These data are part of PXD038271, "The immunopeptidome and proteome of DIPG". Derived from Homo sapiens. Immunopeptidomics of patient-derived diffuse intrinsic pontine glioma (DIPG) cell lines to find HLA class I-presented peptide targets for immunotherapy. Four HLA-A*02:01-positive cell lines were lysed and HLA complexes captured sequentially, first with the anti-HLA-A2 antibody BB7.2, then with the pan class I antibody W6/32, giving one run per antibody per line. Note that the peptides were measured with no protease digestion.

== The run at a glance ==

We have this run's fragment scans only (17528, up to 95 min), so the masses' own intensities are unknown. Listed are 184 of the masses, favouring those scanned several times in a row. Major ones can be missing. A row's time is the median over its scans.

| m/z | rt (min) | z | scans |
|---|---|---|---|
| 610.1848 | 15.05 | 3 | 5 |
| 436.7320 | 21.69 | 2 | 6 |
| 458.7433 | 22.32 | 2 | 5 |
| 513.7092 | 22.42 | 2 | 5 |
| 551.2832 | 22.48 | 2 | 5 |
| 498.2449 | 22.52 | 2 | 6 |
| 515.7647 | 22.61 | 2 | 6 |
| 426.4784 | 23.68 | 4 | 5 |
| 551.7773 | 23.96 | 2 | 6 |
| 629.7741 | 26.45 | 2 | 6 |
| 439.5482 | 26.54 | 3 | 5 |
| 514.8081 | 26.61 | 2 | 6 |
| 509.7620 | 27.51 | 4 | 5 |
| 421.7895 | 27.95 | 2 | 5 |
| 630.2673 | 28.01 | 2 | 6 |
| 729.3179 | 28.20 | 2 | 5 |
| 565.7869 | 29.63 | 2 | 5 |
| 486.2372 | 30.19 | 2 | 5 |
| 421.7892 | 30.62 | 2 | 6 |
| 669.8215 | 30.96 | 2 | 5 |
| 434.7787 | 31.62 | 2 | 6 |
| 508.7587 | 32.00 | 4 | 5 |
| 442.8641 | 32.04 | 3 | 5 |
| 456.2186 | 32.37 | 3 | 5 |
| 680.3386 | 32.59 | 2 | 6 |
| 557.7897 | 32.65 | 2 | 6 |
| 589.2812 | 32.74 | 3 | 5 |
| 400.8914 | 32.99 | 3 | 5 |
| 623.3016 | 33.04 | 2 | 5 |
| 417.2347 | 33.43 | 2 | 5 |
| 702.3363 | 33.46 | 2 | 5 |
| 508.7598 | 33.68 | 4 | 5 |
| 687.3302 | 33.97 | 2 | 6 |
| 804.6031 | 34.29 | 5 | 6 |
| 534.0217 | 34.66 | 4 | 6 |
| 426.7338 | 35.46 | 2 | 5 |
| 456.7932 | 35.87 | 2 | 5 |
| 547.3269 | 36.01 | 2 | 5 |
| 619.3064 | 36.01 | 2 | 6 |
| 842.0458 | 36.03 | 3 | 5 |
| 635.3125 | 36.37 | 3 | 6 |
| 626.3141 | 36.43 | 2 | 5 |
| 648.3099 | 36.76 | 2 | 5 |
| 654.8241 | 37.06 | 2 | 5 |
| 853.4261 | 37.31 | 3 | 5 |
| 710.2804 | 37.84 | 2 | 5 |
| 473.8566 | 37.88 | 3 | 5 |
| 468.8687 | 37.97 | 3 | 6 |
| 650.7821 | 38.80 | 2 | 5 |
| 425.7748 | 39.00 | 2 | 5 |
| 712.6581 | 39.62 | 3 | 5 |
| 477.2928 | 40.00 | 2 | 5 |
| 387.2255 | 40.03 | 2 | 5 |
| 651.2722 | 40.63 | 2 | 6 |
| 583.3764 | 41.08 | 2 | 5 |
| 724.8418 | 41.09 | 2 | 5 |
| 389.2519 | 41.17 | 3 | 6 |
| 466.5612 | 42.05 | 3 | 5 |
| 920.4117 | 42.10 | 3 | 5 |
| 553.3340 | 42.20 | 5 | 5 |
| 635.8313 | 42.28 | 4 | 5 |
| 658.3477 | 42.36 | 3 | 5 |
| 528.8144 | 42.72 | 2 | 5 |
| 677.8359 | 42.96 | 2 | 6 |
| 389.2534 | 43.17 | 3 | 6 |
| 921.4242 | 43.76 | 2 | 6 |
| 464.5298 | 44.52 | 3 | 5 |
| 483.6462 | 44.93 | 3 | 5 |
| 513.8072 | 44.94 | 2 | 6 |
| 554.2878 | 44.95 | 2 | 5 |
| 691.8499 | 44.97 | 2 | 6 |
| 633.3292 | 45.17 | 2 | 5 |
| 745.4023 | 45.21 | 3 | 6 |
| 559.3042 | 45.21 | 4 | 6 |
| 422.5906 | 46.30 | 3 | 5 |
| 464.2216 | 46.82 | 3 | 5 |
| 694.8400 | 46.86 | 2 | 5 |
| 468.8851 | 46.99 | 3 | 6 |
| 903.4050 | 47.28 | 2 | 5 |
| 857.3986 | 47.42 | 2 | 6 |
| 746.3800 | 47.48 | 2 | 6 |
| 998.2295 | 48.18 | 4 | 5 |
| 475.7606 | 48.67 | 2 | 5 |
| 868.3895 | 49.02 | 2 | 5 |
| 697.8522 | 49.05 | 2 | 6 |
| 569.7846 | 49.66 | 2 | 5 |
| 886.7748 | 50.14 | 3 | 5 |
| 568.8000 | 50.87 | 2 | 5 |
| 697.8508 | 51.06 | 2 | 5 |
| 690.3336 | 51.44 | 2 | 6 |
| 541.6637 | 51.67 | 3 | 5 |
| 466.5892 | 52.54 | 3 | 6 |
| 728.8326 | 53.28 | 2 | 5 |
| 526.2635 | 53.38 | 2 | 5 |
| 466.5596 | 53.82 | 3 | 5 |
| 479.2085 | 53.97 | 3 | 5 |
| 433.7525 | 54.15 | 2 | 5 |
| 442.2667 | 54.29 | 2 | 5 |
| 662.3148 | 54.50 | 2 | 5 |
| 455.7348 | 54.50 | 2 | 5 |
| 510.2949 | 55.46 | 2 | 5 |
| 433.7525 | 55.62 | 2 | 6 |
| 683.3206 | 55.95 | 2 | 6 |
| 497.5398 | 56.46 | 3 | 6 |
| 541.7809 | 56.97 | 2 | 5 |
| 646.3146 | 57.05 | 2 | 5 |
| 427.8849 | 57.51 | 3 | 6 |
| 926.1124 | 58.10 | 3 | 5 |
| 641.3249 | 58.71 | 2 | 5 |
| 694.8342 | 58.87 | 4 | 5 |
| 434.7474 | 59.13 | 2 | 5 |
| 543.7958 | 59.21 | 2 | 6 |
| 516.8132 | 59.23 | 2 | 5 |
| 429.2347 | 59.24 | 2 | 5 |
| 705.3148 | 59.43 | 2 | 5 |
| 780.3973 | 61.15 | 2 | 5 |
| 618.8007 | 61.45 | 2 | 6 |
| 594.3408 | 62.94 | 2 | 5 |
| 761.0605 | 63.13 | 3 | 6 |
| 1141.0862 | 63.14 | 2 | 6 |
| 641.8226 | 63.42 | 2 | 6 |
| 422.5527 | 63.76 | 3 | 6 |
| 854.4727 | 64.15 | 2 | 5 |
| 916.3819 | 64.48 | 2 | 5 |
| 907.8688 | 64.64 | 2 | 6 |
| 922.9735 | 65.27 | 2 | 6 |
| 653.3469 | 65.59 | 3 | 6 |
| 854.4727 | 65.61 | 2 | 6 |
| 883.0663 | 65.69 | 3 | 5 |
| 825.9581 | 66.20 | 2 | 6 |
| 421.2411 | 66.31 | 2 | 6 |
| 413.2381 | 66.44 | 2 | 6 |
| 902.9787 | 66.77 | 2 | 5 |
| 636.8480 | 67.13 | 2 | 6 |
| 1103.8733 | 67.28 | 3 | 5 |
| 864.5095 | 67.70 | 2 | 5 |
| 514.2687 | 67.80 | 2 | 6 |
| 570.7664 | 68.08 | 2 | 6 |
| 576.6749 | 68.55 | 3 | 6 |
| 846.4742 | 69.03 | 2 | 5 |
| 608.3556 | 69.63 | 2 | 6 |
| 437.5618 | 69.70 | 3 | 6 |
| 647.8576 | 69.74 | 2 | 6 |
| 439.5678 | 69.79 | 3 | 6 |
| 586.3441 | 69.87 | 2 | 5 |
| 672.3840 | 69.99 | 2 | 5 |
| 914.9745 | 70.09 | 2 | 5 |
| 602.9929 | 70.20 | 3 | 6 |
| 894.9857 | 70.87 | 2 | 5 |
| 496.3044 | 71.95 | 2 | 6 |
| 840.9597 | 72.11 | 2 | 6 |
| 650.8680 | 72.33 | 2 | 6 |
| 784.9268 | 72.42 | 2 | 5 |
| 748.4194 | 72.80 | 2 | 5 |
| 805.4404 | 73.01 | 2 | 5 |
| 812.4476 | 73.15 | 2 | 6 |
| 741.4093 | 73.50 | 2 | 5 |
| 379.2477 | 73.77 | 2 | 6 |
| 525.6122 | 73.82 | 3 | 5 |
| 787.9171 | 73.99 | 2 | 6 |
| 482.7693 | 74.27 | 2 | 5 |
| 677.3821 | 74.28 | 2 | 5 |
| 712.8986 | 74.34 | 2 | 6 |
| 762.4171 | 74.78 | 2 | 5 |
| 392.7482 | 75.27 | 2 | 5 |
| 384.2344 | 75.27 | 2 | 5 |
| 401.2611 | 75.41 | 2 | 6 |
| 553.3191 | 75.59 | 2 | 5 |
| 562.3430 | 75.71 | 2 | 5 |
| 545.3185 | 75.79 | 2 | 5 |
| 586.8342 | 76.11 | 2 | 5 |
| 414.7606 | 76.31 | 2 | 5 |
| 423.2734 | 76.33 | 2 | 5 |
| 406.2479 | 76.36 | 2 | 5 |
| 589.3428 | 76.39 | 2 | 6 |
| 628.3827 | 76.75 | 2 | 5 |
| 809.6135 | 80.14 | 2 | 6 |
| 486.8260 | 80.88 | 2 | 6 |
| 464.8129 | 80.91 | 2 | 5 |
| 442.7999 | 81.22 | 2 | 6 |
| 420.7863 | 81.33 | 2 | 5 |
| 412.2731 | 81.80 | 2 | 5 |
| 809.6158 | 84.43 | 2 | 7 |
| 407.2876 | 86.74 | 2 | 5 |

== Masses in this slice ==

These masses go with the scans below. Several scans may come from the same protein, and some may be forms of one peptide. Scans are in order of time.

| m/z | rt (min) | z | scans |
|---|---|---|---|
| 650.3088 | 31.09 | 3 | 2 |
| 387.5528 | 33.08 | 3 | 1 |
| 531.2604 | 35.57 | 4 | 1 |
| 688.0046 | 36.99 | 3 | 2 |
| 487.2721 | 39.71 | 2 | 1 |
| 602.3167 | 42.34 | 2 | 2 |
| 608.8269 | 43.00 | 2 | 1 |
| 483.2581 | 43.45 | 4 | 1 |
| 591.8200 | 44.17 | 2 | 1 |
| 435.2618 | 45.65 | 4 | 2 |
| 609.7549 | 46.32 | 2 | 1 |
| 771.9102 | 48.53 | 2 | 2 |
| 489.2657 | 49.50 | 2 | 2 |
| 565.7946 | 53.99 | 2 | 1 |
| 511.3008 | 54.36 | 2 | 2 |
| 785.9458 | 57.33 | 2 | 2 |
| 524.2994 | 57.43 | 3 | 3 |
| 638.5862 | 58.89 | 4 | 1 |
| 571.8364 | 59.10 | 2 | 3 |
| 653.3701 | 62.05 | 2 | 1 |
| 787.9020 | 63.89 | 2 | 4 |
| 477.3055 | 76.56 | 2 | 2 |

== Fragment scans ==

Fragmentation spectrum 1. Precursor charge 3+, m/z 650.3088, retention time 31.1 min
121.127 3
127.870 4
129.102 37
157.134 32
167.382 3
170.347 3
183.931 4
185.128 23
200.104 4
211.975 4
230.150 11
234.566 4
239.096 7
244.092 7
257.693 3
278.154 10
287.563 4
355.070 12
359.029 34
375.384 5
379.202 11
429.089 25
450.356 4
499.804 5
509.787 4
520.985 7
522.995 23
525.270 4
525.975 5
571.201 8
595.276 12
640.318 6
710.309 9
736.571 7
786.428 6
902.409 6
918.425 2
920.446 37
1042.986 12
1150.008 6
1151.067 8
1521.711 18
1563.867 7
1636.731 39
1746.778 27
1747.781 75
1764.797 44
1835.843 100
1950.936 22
Peptide candidates:
#1 IAQDNETEKPIDSETKM	99%
From: Excitatory amino acid transporter 1 (SLC1A3, P43003)
Fragment assignments: {"a2": 157.134, "b2": 185.128, "int(AQ)": 200.104, "int(TK)": 230.150, "int(QD)": 244.092, "y2": 278.154, "y3": 379.202, "y5": 595.276, "y6": 710.309, "y16^2": 918.425, "y8": 920.446, "y13": 1521.711, "y14": 1636.731, "y15-H2O": 1746.778, "y15-NH3": 1747.781, "y15": 1764.797, "y16": 1835.843}

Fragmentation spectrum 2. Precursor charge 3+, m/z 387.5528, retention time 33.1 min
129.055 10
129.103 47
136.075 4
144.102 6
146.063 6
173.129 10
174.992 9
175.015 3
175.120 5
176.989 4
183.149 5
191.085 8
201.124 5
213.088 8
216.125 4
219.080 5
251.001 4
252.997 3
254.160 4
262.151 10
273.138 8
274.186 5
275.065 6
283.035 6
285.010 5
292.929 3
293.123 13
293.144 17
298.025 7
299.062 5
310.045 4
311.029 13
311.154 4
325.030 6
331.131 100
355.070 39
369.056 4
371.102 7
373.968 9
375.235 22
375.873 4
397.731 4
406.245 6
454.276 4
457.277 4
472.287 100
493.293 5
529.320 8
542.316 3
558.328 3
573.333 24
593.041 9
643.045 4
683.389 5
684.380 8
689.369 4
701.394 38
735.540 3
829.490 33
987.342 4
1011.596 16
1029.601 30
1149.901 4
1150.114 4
Peptide candidates:
#1 MSLKQTPLSR	99%
From: Clathrin light chain B (CLTB, P09497)
Fragment assignments: {"int(SL-CO)": 173.129, "y1": 175.120, "a2": 191.085, "int(SL)": 201.124, "b2": 219.080, "y2": 262.151, "y3": 375.235, "y7-H2O^2": 406.245, "y4-H2O": 454.276, "int(SLKQ)": 457.277, "y4": 472.287, "y5": 573.333, "y6-H2O": 683.389, "b6": 689.369, "y6": 701.394, "y7": 829.490, "y9-H2O": 1011.596, "y9": 1029.601}

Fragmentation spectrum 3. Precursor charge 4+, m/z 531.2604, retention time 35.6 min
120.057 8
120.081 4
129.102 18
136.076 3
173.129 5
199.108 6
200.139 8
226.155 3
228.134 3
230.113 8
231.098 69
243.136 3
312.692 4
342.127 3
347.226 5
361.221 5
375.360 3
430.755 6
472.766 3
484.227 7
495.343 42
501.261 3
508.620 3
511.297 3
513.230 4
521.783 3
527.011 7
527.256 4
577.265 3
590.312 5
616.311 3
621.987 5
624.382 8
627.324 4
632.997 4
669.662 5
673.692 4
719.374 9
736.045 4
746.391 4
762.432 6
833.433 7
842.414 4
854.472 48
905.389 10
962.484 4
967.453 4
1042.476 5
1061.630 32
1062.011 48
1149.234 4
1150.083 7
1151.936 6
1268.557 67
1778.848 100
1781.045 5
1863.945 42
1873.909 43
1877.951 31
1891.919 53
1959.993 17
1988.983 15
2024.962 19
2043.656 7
Peptide candidates:
#1 PEDRKPEDWDERPKIPD	98%
From: Calnexin (CANX, P27824)
Fragment assignments: {"a2": 199.108, "int(KP)": 226.155, "y2": 231.098, "b3": 342.127, "b8^2": 484.227, "int(RPKI)": 495.343, "int(RKPE)": 511.297, "parent-NH3^4": 527.011, "b9^2": 577.265, "y7": 854.472, "b8": 967.453, "b10": 1268.557, "b14": 1778.848, "a15": 1863.945, "b15-H2O": 1873.909, "b15": 1891.919, "b16": 1988.983, "y16": 2024.962}

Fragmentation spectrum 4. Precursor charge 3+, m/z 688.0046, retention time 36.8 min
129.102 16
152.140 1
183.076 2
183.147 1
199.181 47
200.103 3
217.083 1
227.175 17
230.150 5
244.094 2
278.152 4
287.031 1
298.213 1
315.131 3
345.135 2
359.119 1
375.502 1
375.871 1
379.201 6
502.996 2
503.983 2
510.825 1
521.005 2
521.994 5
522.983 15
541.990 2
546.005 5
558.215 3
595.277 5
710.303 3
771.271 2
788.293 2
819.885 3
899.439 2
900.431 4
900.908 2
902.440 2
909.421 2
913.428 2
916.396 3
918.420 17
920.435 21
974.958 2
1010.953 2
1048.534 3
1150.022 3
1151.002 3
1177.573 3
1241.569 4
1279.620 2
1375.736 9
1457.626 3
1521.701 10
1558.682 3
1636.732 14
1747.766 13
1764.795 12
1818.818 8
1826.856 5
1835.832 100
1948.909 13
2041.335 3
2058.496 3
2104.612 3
Relative to scan 1, the neutral mass is about 113.09 Da heavier. Recurring here: scan 1's y5, y6, y8, y13, y14, y15, y16 and y16^2. Shifted by that mass: that scan's b2 to 298.213 (b3 here).
Peptide candidates:
#1 LIAQDNETEKPIDSETKM	99%
From: Excitatory amino acid transporter 1 (SLC1A3, P43003)
Fragment assignments: {"a2": 199.181, "int(AQ)": 200.103, "int(SE)": 217.083, "b2": 227.175, "int(TK)": 230.150, "int(QD)": 244.094, "y2": 278.152, "b3": 298.213, "int(AQD)": 315.131, "int(DNE)": 359.119, "y3": 379.201, "y5": 595.277, "y6": 710.303, "y8-H2O": 902.440, "y16-H2O^2": 909.421, "y16^2": 918.420, "y8": 920.435, "y17^2": 974.958, "y9": 1048.534, "y10": 1177.573, "y13": 1521.701, "y14": 1636.732, "y15-NH3": 1747.766, "y15": 1764.795, "y16-NH3": 1818.818, "y16": 1835.832, "y17": 1948.909}

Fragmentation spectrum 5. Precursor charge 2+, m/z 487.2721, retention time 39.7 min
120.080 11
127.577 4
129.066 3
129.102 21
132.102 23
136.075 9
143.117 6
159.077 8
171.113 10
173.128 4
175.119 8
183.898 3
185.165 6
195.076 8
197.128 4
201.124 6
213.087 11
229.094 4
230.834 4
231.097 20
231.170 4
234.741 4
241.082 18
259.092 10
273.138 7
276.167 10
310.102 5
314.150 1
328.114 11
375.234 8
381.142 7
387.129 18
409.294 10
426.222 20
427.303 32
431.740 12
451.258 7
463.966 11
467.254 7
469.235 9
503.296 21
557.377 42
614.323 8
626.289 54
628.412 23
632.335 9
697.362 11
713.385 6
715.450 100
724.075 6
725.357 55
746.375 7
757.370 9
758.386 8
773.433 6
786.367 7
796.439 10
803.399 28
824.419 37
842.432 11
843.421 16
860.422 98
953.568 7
Peptide candidates:
#1 EESAARVVL	90%
From: Dual specificity protein phosphatase 5 (DUSP5, Q16690)
Fragment assignments: {"y1": 132.102, "int(SA)": 159.077, "a2": 231.097, "y2": 231.170, "b2-H2O": 241.082, "b2": 259.092, "b3-H2O": 328.114, "y5": 557.377, "b6-H2O": 626.289, "y6": 628.412, "y7": 715.450, "b7-H2O": 725.357, "b8-H2O": 824.419, "b8": 842.432}

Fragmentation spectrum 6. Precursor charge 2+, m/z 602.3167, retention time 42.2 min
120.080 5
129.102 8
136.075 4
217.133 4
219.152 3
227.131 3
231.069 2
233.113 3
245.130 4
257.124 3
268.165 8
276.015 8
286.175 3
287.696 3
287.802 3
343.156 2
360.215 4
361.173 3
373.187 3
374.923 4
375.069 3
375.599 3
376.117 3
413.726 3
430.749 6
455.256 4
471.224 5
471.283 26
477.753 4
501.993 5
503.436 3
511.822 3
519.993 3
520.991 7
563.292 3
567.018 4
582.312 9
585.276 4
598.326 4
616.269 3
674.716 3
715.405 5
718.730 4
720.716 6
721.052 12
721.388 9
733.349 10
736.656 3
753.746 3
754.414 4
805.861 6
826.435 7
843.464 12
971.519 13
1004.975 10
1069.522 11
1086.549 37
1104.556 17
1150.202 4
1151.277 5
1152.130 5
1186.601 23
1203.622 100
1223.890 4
Peptide candidates:
#1 RWKPFQQDV	98%
From: DNA helicase MCM9 (MCM9, Q9NXL9)
Fragment assignments: {"Imm-F": 120.080, "y2": 233.113, "y3": 361.173, "int(PFQ)": 373.187, "b6-NH3^2": 413.726, "y4-H2O": 471.224, "b3": 471.283, "b7-NH3^2": 477.753, "int(PFQQD)": 616.269, "b5": 715.405, "y6": 733.349, "b6-NH3": 826.435, "b6": 843.464, "b7": 971.519, "b8-NH3": 1069.522, "b8": 1086.549, "parent": 1203.622}

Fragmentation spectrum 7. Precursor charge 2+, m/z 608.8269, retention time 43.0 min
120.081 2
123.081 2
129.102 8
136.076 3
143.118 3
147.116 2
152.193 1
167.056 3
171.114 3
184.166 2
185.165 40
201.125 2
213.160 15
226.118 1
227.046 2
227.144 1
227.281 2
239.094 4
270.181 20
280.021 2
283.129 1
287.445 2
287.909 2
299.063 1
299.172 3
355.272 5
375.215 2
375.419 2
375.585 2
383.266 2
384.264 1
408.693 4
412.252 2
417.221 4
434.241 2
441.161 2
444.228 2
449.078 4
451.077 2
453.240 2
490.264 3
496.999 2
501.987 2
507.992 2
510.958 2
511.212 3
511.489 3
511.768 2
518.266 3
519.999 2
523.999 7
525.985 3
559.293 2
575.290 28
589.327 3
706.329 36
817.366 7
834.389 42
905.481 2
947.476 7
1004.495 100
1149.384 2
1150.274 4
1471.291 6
Peptide candidates:
#1 VIGLQMGTNRGA	99%
From: Transgelin-2 (TAGLN2, P37802)
Fragment assignments: {"int(IG-CO)": 143.118, "int(IG)": 171.114, "a2": 185.165, "b2": 213.160, "b3": 270.181, "int(GLQ)": 299.172, "a4": 355.272, "b4": 383.266, "y8-H2O^2": 408.693, "int(IGLQ)": 412.252, "y4": 417.221, "y5": 518.266, "y11^2": 559.293, "y6": 575.290, "y7": 706.329, "y8-NH3": 817.366, "y8": 834.389, "y9": 947.476, "y10": 1004.495}

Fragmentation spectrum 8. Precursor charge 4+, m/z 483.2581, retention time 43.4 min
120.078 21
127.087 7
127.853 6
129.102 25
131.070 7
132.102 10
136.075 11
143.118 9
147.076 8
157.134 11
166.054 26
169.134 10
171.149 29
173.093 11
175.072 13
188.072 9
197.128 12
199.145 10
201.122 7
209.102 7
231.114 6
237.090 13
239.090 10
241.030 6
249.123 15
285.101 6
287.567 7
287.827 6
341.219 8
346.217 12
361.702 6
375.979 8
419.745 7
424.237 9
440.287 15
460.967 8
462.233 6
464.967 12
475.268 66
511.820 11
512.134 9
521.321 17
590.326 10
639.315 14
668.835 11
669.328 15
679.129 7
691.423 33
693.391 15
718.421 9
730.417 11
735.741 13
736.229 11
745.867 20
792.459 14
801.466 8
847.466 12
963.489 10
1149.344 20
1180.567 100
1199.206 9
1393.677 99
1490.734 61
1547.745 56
Peptide candidates:
#1 VVALGPGGVSMDEKKKEW	99%
From: Surfeit locus protein 4 (SURF4, O15260)
Fragment assignments: {"a2": 171.149, "b2": 199.145, "int(VALG)": 341.219, "y6^2": 424.237, "b5": 440.287, "y3": 462.233, "y4": 590.326, "y11^2": 668.835, "y5": 718.421, "y13^2": 745.867, "y6": 847.466, "y9": 1180.567, "y12": 1393.677, "y13": 1490.734, "y14": 1547.745}

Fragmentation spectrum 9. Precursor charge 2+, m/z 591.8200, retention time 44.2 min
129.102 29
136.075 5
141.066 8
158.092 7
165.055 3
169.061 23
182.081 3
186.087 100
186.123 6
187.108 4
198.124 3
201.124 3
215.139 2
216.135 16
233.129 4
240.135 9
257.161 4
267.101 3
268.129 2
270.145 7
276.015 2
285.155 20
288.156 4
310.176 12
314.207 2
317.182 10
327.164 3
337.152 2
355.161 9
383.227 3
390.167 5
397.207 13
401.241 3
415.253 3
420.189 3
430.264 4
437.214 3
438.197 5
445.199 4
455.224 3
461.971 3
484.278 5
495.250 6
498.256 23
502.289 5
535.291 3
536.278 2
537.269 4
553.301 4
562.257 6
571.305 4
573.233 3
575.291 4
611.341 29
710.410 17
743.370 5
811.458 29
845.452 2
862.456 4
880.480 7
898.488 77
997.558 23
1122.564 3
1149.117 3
Peptide candidates:
#1 ANVSTVLTSKY	99%
From: Hemoglobin subunit alpha (HBA, P01966, Bos taurus) (or a close relative), a common contaminant
Fragment assignments: {"Imm-Y": 136.075, "a2": 158.092, "b2-NH3": 169.061, "y1": 182.081, "b2": 186.087, "int(VS)": 187.108, "int(SK-H2O)": 198.124, "int(TV)": 201.124, "int(LT)": 215.139, "int(SK)": 216.135, "a3": 257.161, "b3-NH3": 268.129, "int(VST-H2O)": 270.145, "b3": 285.155, "int(VST)": 288.156, "y2": 310.176, "int(TVL)": 314.207, "int(TSK)": 317.182, "b4-NH3": 355.161, "y3": 397.207, "int(STVL)": 401.241, "int(TVLT)": 415.253, "int(LTSK)": 430.264, "b5-H2O": 455.224, "y4": 498.256, "y5": 611.341, "y6": 710.410, "y7": 811.458, "y8-H2O": 880.480, "y8": 898.488, "y9": 997.558}

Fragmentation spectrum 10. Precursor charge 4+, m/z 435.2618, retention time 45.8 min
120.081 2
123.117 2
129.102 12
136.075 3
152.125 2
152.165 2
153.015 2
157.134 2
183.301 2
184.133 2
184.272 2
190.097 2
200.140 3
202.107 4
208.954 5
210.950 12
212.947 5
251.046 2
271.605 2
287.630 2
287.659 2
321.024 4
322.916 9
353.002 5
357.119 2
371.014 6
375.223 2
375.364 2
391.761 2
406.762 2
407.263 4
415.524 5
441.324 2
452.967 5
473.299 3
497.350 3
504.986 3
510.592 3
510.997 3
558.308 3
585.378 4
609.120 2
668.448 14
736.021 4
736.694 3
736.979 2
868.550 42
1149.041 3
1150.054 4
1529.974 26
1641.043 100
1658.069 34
Peptide candidates: unknown

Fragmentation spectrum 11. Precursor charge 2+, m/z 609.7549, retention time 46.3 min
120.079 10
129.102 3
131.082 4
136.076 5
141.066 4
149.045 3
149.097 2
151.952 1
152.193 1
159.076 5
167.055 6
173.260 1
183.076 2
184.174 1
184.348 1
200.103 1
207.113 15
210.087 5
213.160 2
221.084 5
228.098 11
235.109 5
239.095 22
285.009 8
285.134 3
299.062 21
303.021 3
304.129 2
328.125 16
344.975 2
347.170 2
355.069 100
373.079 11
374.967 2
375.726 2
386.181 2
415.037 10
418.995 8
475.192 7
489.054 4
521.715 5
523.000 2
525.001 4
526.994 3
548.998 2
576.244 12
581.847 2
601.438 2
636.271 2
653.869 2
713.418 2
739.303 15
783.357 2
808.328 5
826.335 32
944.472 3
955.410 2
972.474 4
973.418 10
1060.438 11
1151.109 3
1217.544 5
Peptide candidates:
#1 GTSFSYTFHGD	99%
From: DnaJ homolog subfamily B member 1 (DNAJB1, P25685)
Fragment assignments: {"Imm-F": 120.079, "a2": 131.082, "Imm-Y": 136.076, "b2-H2O": 141.066, "b2": 159.076, "b3-H2O": 228.098, "y3": 328.125, "int(TFH)": 386.181, "y4": 475.192, "y9-H2O^2": 521.715, "y5": 576.244, "y6": 739.303, "y7-H2O": 808.328, "y7": 826.335, "y9": 1060.438}

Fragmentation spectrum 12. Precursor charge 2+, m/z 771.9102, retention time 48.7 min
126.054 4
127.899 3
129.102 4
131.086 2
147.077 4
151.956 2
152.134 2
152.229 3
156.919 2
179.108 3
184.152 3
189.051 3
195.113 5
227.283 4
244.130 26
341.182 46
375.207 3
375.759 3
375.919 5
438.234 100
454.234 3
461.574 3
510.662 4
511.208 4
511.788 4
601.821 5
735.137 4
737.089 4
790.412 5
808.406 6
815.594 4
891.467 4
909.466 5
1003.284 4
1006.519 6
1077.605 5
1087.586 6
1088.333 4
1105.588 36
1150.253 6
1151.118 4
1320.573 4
Peptide candidates:
#1 PTAPSPGTVTPVPPPQ	99%
From: SWI/SNF complex subunit SMARCC2 (SMARCC2, Q8TAQ2)
Fragment assignments: {"y1": 147.077, "int(PP)": 195.113, "y2": 244.130, "y3": 341.182, "y4": 438.234, "b5": 454.234, "b9-H2O": 790.412, "b10": 909.466, "b11": 1006.519, "b12-H2O": 1087.586, "b12": 1105.588}

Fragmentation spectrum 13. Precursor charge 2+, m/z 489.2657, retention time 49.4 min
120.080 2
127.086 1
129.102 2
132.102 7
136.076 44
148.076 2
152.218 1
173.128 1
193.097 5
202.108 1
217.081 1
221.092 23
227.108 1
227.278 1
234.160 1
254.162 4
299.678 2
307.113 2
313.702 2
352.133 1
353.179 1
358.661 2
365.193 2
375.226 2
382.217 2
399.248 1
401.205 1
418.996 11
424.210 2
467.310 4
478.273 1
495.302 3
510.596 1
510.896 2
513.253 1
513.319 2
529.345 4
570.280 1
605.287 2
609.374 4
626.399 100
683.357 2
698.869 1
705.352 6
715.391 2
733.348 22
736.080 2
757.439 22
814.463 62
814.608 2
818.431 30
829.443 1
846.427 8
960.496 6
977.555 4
Peptide candidates:
#1 YGMPRQIL	99%
From: Transgelin-2 (TAGLN2, P37802)
Fragment assignments: {"y1": 132.102, "Imm-Y": 136.076, "a2": 193.097, "b2": 221.092, "int(PR)": 254.162, "y5^2": 313.702, "b3": 352.133, "b6-NH3^2": 358.661, "int(PRQ)": 382.217, "int(PRQI)": 495.302, "y4": 529.345, "b5": 605.287, "y5-NH3": 609.374, "y5": 626.399, "a6": 705.352, "b6": 733.348, "y6": 757.439, "y7": 814.463, "a7": 818.431, "b7": 846.427}

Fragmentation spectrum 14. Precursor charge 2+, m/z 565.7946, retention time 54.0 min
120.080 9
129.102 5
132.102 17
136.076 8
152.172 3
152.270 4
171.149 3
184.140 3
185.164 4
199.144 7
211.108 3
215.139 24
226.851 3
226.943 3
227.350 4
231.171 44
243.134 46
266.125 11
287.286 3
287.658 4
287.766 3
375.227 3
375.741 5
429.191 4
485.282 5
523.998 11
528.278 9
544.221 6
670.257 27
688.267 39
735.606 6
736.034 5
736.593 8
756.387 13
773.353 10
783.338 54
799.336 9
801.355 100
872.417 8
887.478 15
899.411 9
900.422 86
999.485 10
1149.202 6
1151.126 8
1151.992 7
Peptide candidates:
#1 HQYDGSIVVI	99%
From: Cell adhesion molecule 4 (CADM4, Q8NFZ8)
Fragment assignments: {"y1": 132.102, "Imm-Y": 136.076, "int(VV-CO)": 171.149, "int(VV)": 199.144, "y2": 231.171, "b2": 266.125, "b3": 429.191, "b4": 544.221, "b6-H2O": 670.257, "b6": 688.267, "b7-H2O": 783.338, "b7": 801.355, "b8": 900.422, "b9": 999.485}

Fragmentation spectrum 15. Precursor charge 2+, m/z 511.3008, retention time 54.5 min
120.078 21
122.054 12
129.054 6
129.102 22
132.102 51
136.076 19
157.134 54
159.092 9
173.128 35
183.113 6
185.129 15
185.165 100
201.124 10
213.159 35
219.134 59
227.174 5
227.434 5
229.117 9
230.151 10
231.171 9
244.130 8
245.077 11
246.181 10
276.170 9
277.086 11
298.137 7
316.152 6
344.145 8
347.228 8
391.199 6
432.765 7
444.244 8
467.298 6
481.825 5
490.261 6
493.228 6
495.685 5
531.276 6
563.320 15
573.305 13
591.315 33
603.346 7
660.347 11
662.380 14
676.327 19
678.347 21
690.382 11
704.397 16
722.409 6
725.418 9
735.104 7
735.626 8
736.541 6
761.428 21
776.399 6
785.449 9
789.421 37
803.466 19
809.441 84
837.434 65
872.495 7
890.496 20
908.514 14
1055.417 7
Peptide candidates:
#1 IVFKDTVSI	99%
From: Receptor-type tyrosine-protein phosphatase zeta (PTPRZ1, P23471)
Fragment assignments: {"Imm-F": 120.078, "y1": 132.102, "a2": 185.165, "y2-H2O": 201.124, "b2": 213.159, "y2": 219.134, "int(KD)": 244.130, "int(FK)": 276.170, "int(DTV-H2O)": 298.137, "int(DTV)": 316.152, "int(FKD)": 391.199, "int(KDTV)": 444.244, "b5": 603.346, "b6": 704.397, "b7-H2O": 785.449, "b7": 803.466, "y7": 809.441, "b8-H2O": 872.495, "b8": 890.496, "y8": 908.514}

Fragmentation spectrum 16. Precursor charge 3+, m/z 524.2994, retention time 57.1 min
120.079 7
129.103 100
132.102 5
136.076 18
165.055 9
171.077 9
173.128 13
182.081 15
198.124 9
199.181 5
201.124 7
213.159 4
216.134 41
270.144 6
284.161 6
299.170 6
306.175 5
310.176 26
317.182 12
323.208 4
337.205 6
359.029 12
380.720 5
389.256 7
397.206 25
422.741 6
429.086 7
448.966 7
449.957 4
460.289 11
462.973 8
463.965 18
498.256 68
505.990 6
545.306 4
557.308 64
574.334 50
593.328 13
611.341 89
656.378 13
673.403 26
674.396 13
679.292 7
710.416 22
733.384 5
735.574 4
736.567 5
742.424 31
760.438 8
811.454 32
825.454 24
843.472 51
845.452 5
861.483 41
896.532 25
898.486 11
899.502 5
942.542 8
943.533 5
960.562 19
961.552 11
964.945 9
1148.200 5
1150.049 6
Compared with scan 9, this peptide measures about 388.25 Da heavier. The peaks in common include scan 9's y1, y2, y3, y4, y5, y6, y7 and y8. Moved by the same mass: scan 9's b2 to 574.334 (b5 here), b3 to 673.403 (b6 here).
Peptide candidates:
#1 KFLANVSTVLTSKY	99%
From: Hemoglobin subunit alpha (HBA, P01966, Bos taurus) (or a close relative), a common contaminant
Fragment assignments: {"Imm-F": 120.079, "Imm-Y": 136.076, "int(TV-CO)": 173.128, "y1": 182.081, "int(SK-H2O)": 198.124, "int(TV)": 201.124, "int(VL)": 213.159, "int(SK)": 216.134, "int(LAN)": 299.170, "y5^2": 306.175, "y2": 310.176, "int(TSK)": 317.182, "b6^2": 337.205, "b7^2": 380.720, "b3": 389.256, "y3": 397.206, "b4": 460.289, "y4": 498.256, "b5-NH3": 557.308, "b5": 574.334, "y5-H2O": 593.328, "y5": 611.341, "b6-NH3": 656.378, "b6": 673.403, "y6": 710.416, "b7-H2O": 742.424, "b7": 760.438, "y7": 811.454, "b8-H2O": 843.472, "b8": 861.483, "y8": 898.486, "b9-H2O": 942.542, "b9-NH3": 943.533, "b9": 960.562}

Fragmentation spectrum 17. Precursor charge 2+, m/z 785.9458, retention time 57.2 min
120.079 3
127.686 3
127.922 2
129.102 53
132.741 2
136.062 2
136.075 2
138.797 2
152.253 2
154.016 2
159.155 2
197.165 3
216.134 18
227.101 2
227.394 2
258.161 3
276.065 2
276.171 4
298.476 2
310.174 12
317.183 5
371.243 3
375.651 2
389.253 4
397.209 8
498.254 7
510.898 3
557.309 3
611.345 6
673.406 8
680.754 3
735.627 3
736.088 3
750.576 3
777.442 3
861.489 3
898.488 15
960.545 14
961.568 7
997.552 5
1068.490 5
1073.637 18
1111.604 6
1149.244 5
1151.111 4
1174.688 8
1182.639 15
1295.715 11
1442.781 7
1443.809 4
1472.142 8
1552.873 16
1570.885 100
The same neutral mass as scan 16, in a different charge state and at about the same time. Shared peaks include scan 16's b6, b8, b9, y2, y3, y4, y5 and y8.
Peptide candidates:
#1 KFLANVSTVLTSKY	99%
From: Hemoglobin subunit alpha (HBA, P01966, Bos taurus) (or a close relative), a common contaminant
Fragment assignments: {"Imm-F": 120.079, "Imm-Y": 136.075, "b2-H2O": 258.161, "b2": 276.171, "y2": 310.174, "int(TSK)": 317.183, "b3-H2O": 371.243, "b3": 389.253, "y3": 397.209, "y4": 498.254, "b5-NH3": 557.309, "y5": 611.345, "b6": 673.406, "parent-NH3^2": 777.442, "b8": 861.489, "y8": 898.488, "b9": 960.545, "y9": 997.552, "b10": 1073.637, "y10": 1111.604, "b11": 1174.688, "y11": 1182.639, "y12": 1295.715, "y13": 1442.781, "parent": 1570.885}

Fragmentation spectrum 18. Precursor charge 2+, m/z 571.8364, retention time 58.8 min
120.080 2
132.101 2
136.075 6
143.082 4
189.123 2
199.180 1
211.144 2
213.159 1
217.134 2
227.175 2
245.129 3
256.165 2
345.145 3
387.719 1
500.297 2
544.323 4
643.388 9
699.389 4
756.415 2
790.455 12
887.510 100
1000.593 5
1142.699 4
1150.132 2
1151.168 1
Peptide candidates:
#1 AALPFVRQAGL	99%
From: Very-long-chain (3R)-3-hydroxyacyl-CoA dehydratase 2 (HACD2, Q6Y1H2)
Fragment assignments: {"Imm-F": 120.080, "y1": 132.101, "b2": 143.082, "y2": 189.123, "int(LP)": 211.144, "int(PF-CO)": 217.134, "int(PF)": 245.129, "b3": 256.165, "int(PFVR)": 500.297, "y5": 544.323, "y6": 643.388, "int(PFVRQA)": 699.389, "y7": 790.455, "y8": 887.510, "y9": 1000.593}

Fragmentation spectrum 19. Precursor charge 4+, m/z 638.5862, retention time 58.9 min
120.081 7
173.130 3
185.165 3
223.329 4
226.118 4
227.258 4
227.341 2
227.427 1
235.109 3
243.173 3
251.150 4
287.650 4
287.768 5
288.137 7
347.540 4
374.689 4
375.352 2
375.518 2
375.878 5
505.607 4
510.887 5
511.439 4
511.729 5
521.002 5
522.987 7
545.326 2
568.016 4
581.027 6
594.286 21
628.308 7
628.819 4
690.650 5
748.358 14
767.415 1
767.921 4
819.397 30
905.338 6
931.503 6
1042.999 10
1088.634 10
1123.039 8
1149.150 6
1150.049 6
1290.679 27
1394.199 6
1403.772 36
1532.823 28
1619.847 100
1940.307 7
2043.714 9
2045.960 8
Peptide candidates:
#1 HLDDLPGALSELSDLHAHKLRVD	90%
From: Hemoglobin subunit alpha (HBA, P01966, Bos taurus) (or a close relative), a common contaminant
Fragment assignments: {"int(PGA)": 226.118, "b2": 251.150, "b7^2": 374.689, "b5": 594.286, "b7": 748.358, "b8": 819.397, "y9": 1088.634, "y11": 1290.679, "y12": 1403.772, "y13": 1532.823, "y14": 1619.847}

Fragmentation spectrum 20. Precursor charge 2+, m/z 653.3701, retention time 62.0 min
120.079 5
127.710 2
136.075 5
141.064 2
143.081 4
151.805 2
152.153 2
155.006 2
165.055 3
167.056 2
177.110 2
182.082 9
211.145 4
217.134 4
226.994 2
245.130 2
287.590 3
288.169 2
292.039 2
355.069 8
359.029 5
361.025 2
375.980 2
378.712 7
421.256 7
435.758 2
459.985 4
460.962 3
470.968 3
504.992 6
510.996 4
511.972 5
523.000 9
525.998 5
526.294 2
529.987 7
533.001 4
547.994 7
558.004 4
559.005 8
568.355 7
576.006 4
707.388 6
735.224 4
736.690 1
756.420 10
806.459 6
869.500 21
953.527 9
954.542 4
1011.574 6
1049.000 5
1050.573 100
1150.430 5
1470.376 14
Against scan 18, the neutral mass is about 163.07 Da heavier. Recurring here: that scan's b2. Moved by the same mass: scan 18's y5 to 707.388 (y6 here), y6 to 806.459 (y7 here), y7 to 953.527 (y8 here), y8 to 1050.573 (y9 here).
Peptide candidates:
#1 AALPFVRQAGLY	99%
From: Very-long-chain (3R)-3-hydroxyacyl-CoA dehydratase 2 (HACD2, Q6Y1H2)
Fragment assignments: {"Imm-F": 120.079, "Imm-Y": 136.075, "b2": 143.081, "y1": 182.082, "int(LP)": 211.145, "int(PF-CO)": 217.134, "int(PF)": 245.130, "y6": 707.388, "y7": 806.459, "y8": 953.527, "b9": 954.542, "b10": 1011.574, "y9": 1050.573}

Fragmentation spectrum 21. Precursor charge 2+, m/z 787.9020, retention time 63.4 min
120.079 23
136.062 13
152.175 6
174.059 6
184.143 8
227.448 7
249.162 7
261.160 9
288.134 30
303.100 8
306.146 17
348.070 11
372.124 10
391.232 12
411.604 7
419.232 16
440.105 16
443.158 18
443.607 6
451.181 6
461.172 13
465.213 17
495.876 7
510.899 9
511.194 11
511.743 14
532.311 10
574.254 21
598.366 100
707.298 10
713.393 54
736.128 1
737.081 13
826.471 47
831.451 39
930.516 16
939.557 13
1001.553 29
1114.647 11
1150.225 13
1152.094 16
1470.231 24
Peptide candidates:
#1 (ac)-MESALAVPRLPPHD	99%
From: Trans-3-hydroxy-L-proline dehydratase (L3HYPDH, Q96EM0)
Fragment assignments: {"b1": 174.059, "b2": 303.100, "b3-H2O": 372.124, "b4-H2O": 443.158, "b4": 461.172, "y4": 465.213, "b5": 574.254, "y7": 831.451, "y8": 930.516, "y9": 1001.553, "y10": 1114.647}

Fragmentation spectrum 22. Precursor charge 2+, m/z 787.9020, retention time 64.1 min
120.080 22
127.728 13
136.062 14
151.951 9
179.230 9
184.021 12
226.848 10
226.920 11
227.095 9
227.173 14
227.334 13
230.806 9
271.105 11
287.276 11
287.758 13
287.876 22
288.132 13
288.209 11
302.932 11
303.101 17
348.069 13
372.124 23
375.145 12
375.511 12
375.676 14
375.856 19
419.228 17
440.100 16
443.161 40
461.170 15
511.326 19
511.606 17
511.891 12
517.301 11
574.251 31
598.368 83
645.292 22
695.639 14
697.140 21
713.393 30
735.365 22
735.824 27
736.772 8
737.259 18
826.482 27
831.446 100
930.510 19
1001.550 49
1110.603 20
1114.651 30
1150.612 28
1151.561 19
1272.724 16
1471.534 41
The same precursor as scan 21. Recurring here: that scan's b2, b4, b5, y7, y8, y9 and y10.
Peptide candidates:
#1 (ac)-MESALAVPRLPPHD	99%
From: Trans-3-hydroxy-L-proline dehydratase (L3HYPDH, Q96EM0)
Fragment assignments: {"y2": 271.105, "b2": 303.101, "b3-H2O": 372.124, "b4-H2O": 443.161, "b4": 461.170, "b5": 574.251, "b6": 645.292, "y7": 831.446, "y8": 930.510, "y9": 1001.550, "b10": 1110.603, "y10": 1114.651, "y12": 1272.724}

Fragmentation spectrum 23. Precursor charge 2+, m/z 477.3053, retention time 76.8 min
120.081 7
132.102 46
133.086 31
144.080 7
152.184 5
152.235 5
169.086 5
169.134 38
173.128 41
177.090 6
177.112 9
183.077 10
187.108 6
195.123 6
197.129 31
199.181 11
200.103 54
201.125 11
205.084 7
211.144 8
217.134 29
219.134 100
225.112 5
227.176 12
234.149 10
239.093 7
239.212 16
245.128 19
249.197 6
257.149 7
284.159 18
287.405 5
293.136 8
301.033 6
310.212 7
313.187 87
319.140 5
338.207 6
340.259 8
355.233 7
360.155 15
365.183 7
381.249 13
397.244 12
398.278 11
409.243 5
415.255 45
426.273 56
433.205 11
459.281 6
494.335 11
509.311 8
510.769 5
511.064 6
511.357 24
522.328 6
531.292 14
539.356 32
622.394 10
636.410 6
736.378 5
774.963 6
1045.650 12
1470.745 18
Peptide candidates:
#1 AQLLLPVSI	99%
From: Myocardin-related transcription factor B (MRTFB, Q9ULH7)
Fragment assignments: {"y1": 132.102, "int(PV-CO)": 169.134, "b2-NH3": 183.077, "int(VS)": 187.108, "int(PV)": 197.129, "int(LL-CO)": 199.181, "b2": 200.103, "y2-H2O": 201.125, "int(LP)": 211.144, "y2": 219.134, "int(LL)": 227.176, "int(PVS)": 284.159, "int(LPV)": 310.212, "b3": 313.187, "int(LLL)": 340.259, "int(QLL)": 355.233, "y4-H2O": 397.244, "a4": 398.278, "b4-NH3": 409.243, "y4": 415.255, "b4": 426.273, "a5": 511.357, "b5-NH3": 522.328, "b5": 539.356, "b6": 636.410}

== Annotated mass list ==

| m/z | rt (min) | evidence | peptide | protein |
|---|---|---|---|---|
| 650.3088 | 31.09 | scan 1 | IAQDNETEKPIDSETKM | SLC1A3 |
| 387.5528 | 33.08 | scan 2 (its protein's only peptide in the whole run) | MSLKQTPLSR | CLTB (rests on one peptide) |
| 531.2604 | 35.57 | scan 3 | PEDRKPEDWDERPKIPD | CANX |
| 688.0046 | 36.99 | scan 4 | LIAQDNETEKPIDSETKM | SLC1A3 |
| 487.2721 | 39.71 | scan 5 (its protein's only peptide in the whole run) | EESAARVVL | DUSP5 (rests on one peptide) |
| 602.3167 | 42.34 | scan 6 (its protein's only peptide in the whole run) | RWKPFQQDV | MCM9 (rests on one peptide) |
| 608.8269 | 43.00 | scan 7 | VIGLQMGTNRGA | TAGLN2 |
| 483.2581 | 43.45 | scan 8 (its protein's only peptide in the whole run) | VVALGPGGVSMDEKKKEW | SURF4 (rests on one peptide) |
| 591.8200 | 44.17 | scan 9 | ANVSTVLTSKY | HBA of Bos taurus (or a close relative), a contaminant |
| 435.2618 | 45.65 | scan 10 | unknown | - |
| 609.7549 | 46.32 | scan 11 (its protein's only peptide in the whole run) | GTSFSYTFHGD | DNAJB1 (rests on one peptide) |
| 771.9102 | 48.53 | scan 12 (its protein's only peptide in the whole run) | PTAPSPGTVTPVPPPQ | SMARCC2 (rests on one peptide) |
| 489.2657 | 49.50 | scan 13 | YGMPRQIL | TAGLN2 |
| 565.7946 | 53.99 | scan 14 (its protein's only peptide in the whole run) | HQYDGSIVVI | CADM4 (rests on one peptide) |
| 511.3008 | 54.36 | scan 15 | IVFKDTVSI | PTPRZ1 |
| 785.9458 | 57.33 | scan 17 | KFLANVSTVLTSKY | HBA of Bos taurus (or a close relative), a contaminant |
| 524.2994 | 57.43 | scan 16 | KFLANVSTVLTSKY | HBA of Bos taurus (or a close relative), a contaminant |
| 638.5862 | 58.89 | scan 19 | HLDDLPGALSELSDLHAHKLRVD | HBA of Bos taurus (or a close relative), a contaminant |
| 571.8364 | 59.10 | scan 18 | AALPFVRQAGL | HACD2 |
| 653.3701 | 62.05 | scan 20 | AALPFVRQAGLY | HACD2 |
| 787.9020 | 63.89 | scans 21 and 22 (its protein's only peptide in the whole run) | (ac)-MESALAVPRLPPHD | L3HYPDH (rests on one peptide) |
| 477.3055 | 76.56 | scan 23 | AQLLLPVSI | MRTFB |

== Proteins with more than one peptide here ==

- Scans 1 and 4: 2 peptides of Excitatory amino acid transporter 1 (SLC1A3, P43003). These scans cover residues 525-542 of its 542 residues.
- Scans 7 and 13: 2 peptides of Transgelin-2 (TAGLN2, P37802). These scans cover residues 173-184 and 192-199 of its 199 residues.
- Scans 9, 16, 17 and 19: 3 peptides of Hemoglobin subunit alpha (HBA, P01966, Bos taurus), a common contaminant. These scans cover residues 73-95 and 128-141 of its 142 residues.
- Scans 18 and 20: 2 peptides of Very-long-chain (3R)-3-hydroxyacyl-CoA dehydratase 2 (HACD2, Q6Y1H2). These scans cover residues 189-200 of its 254 residues.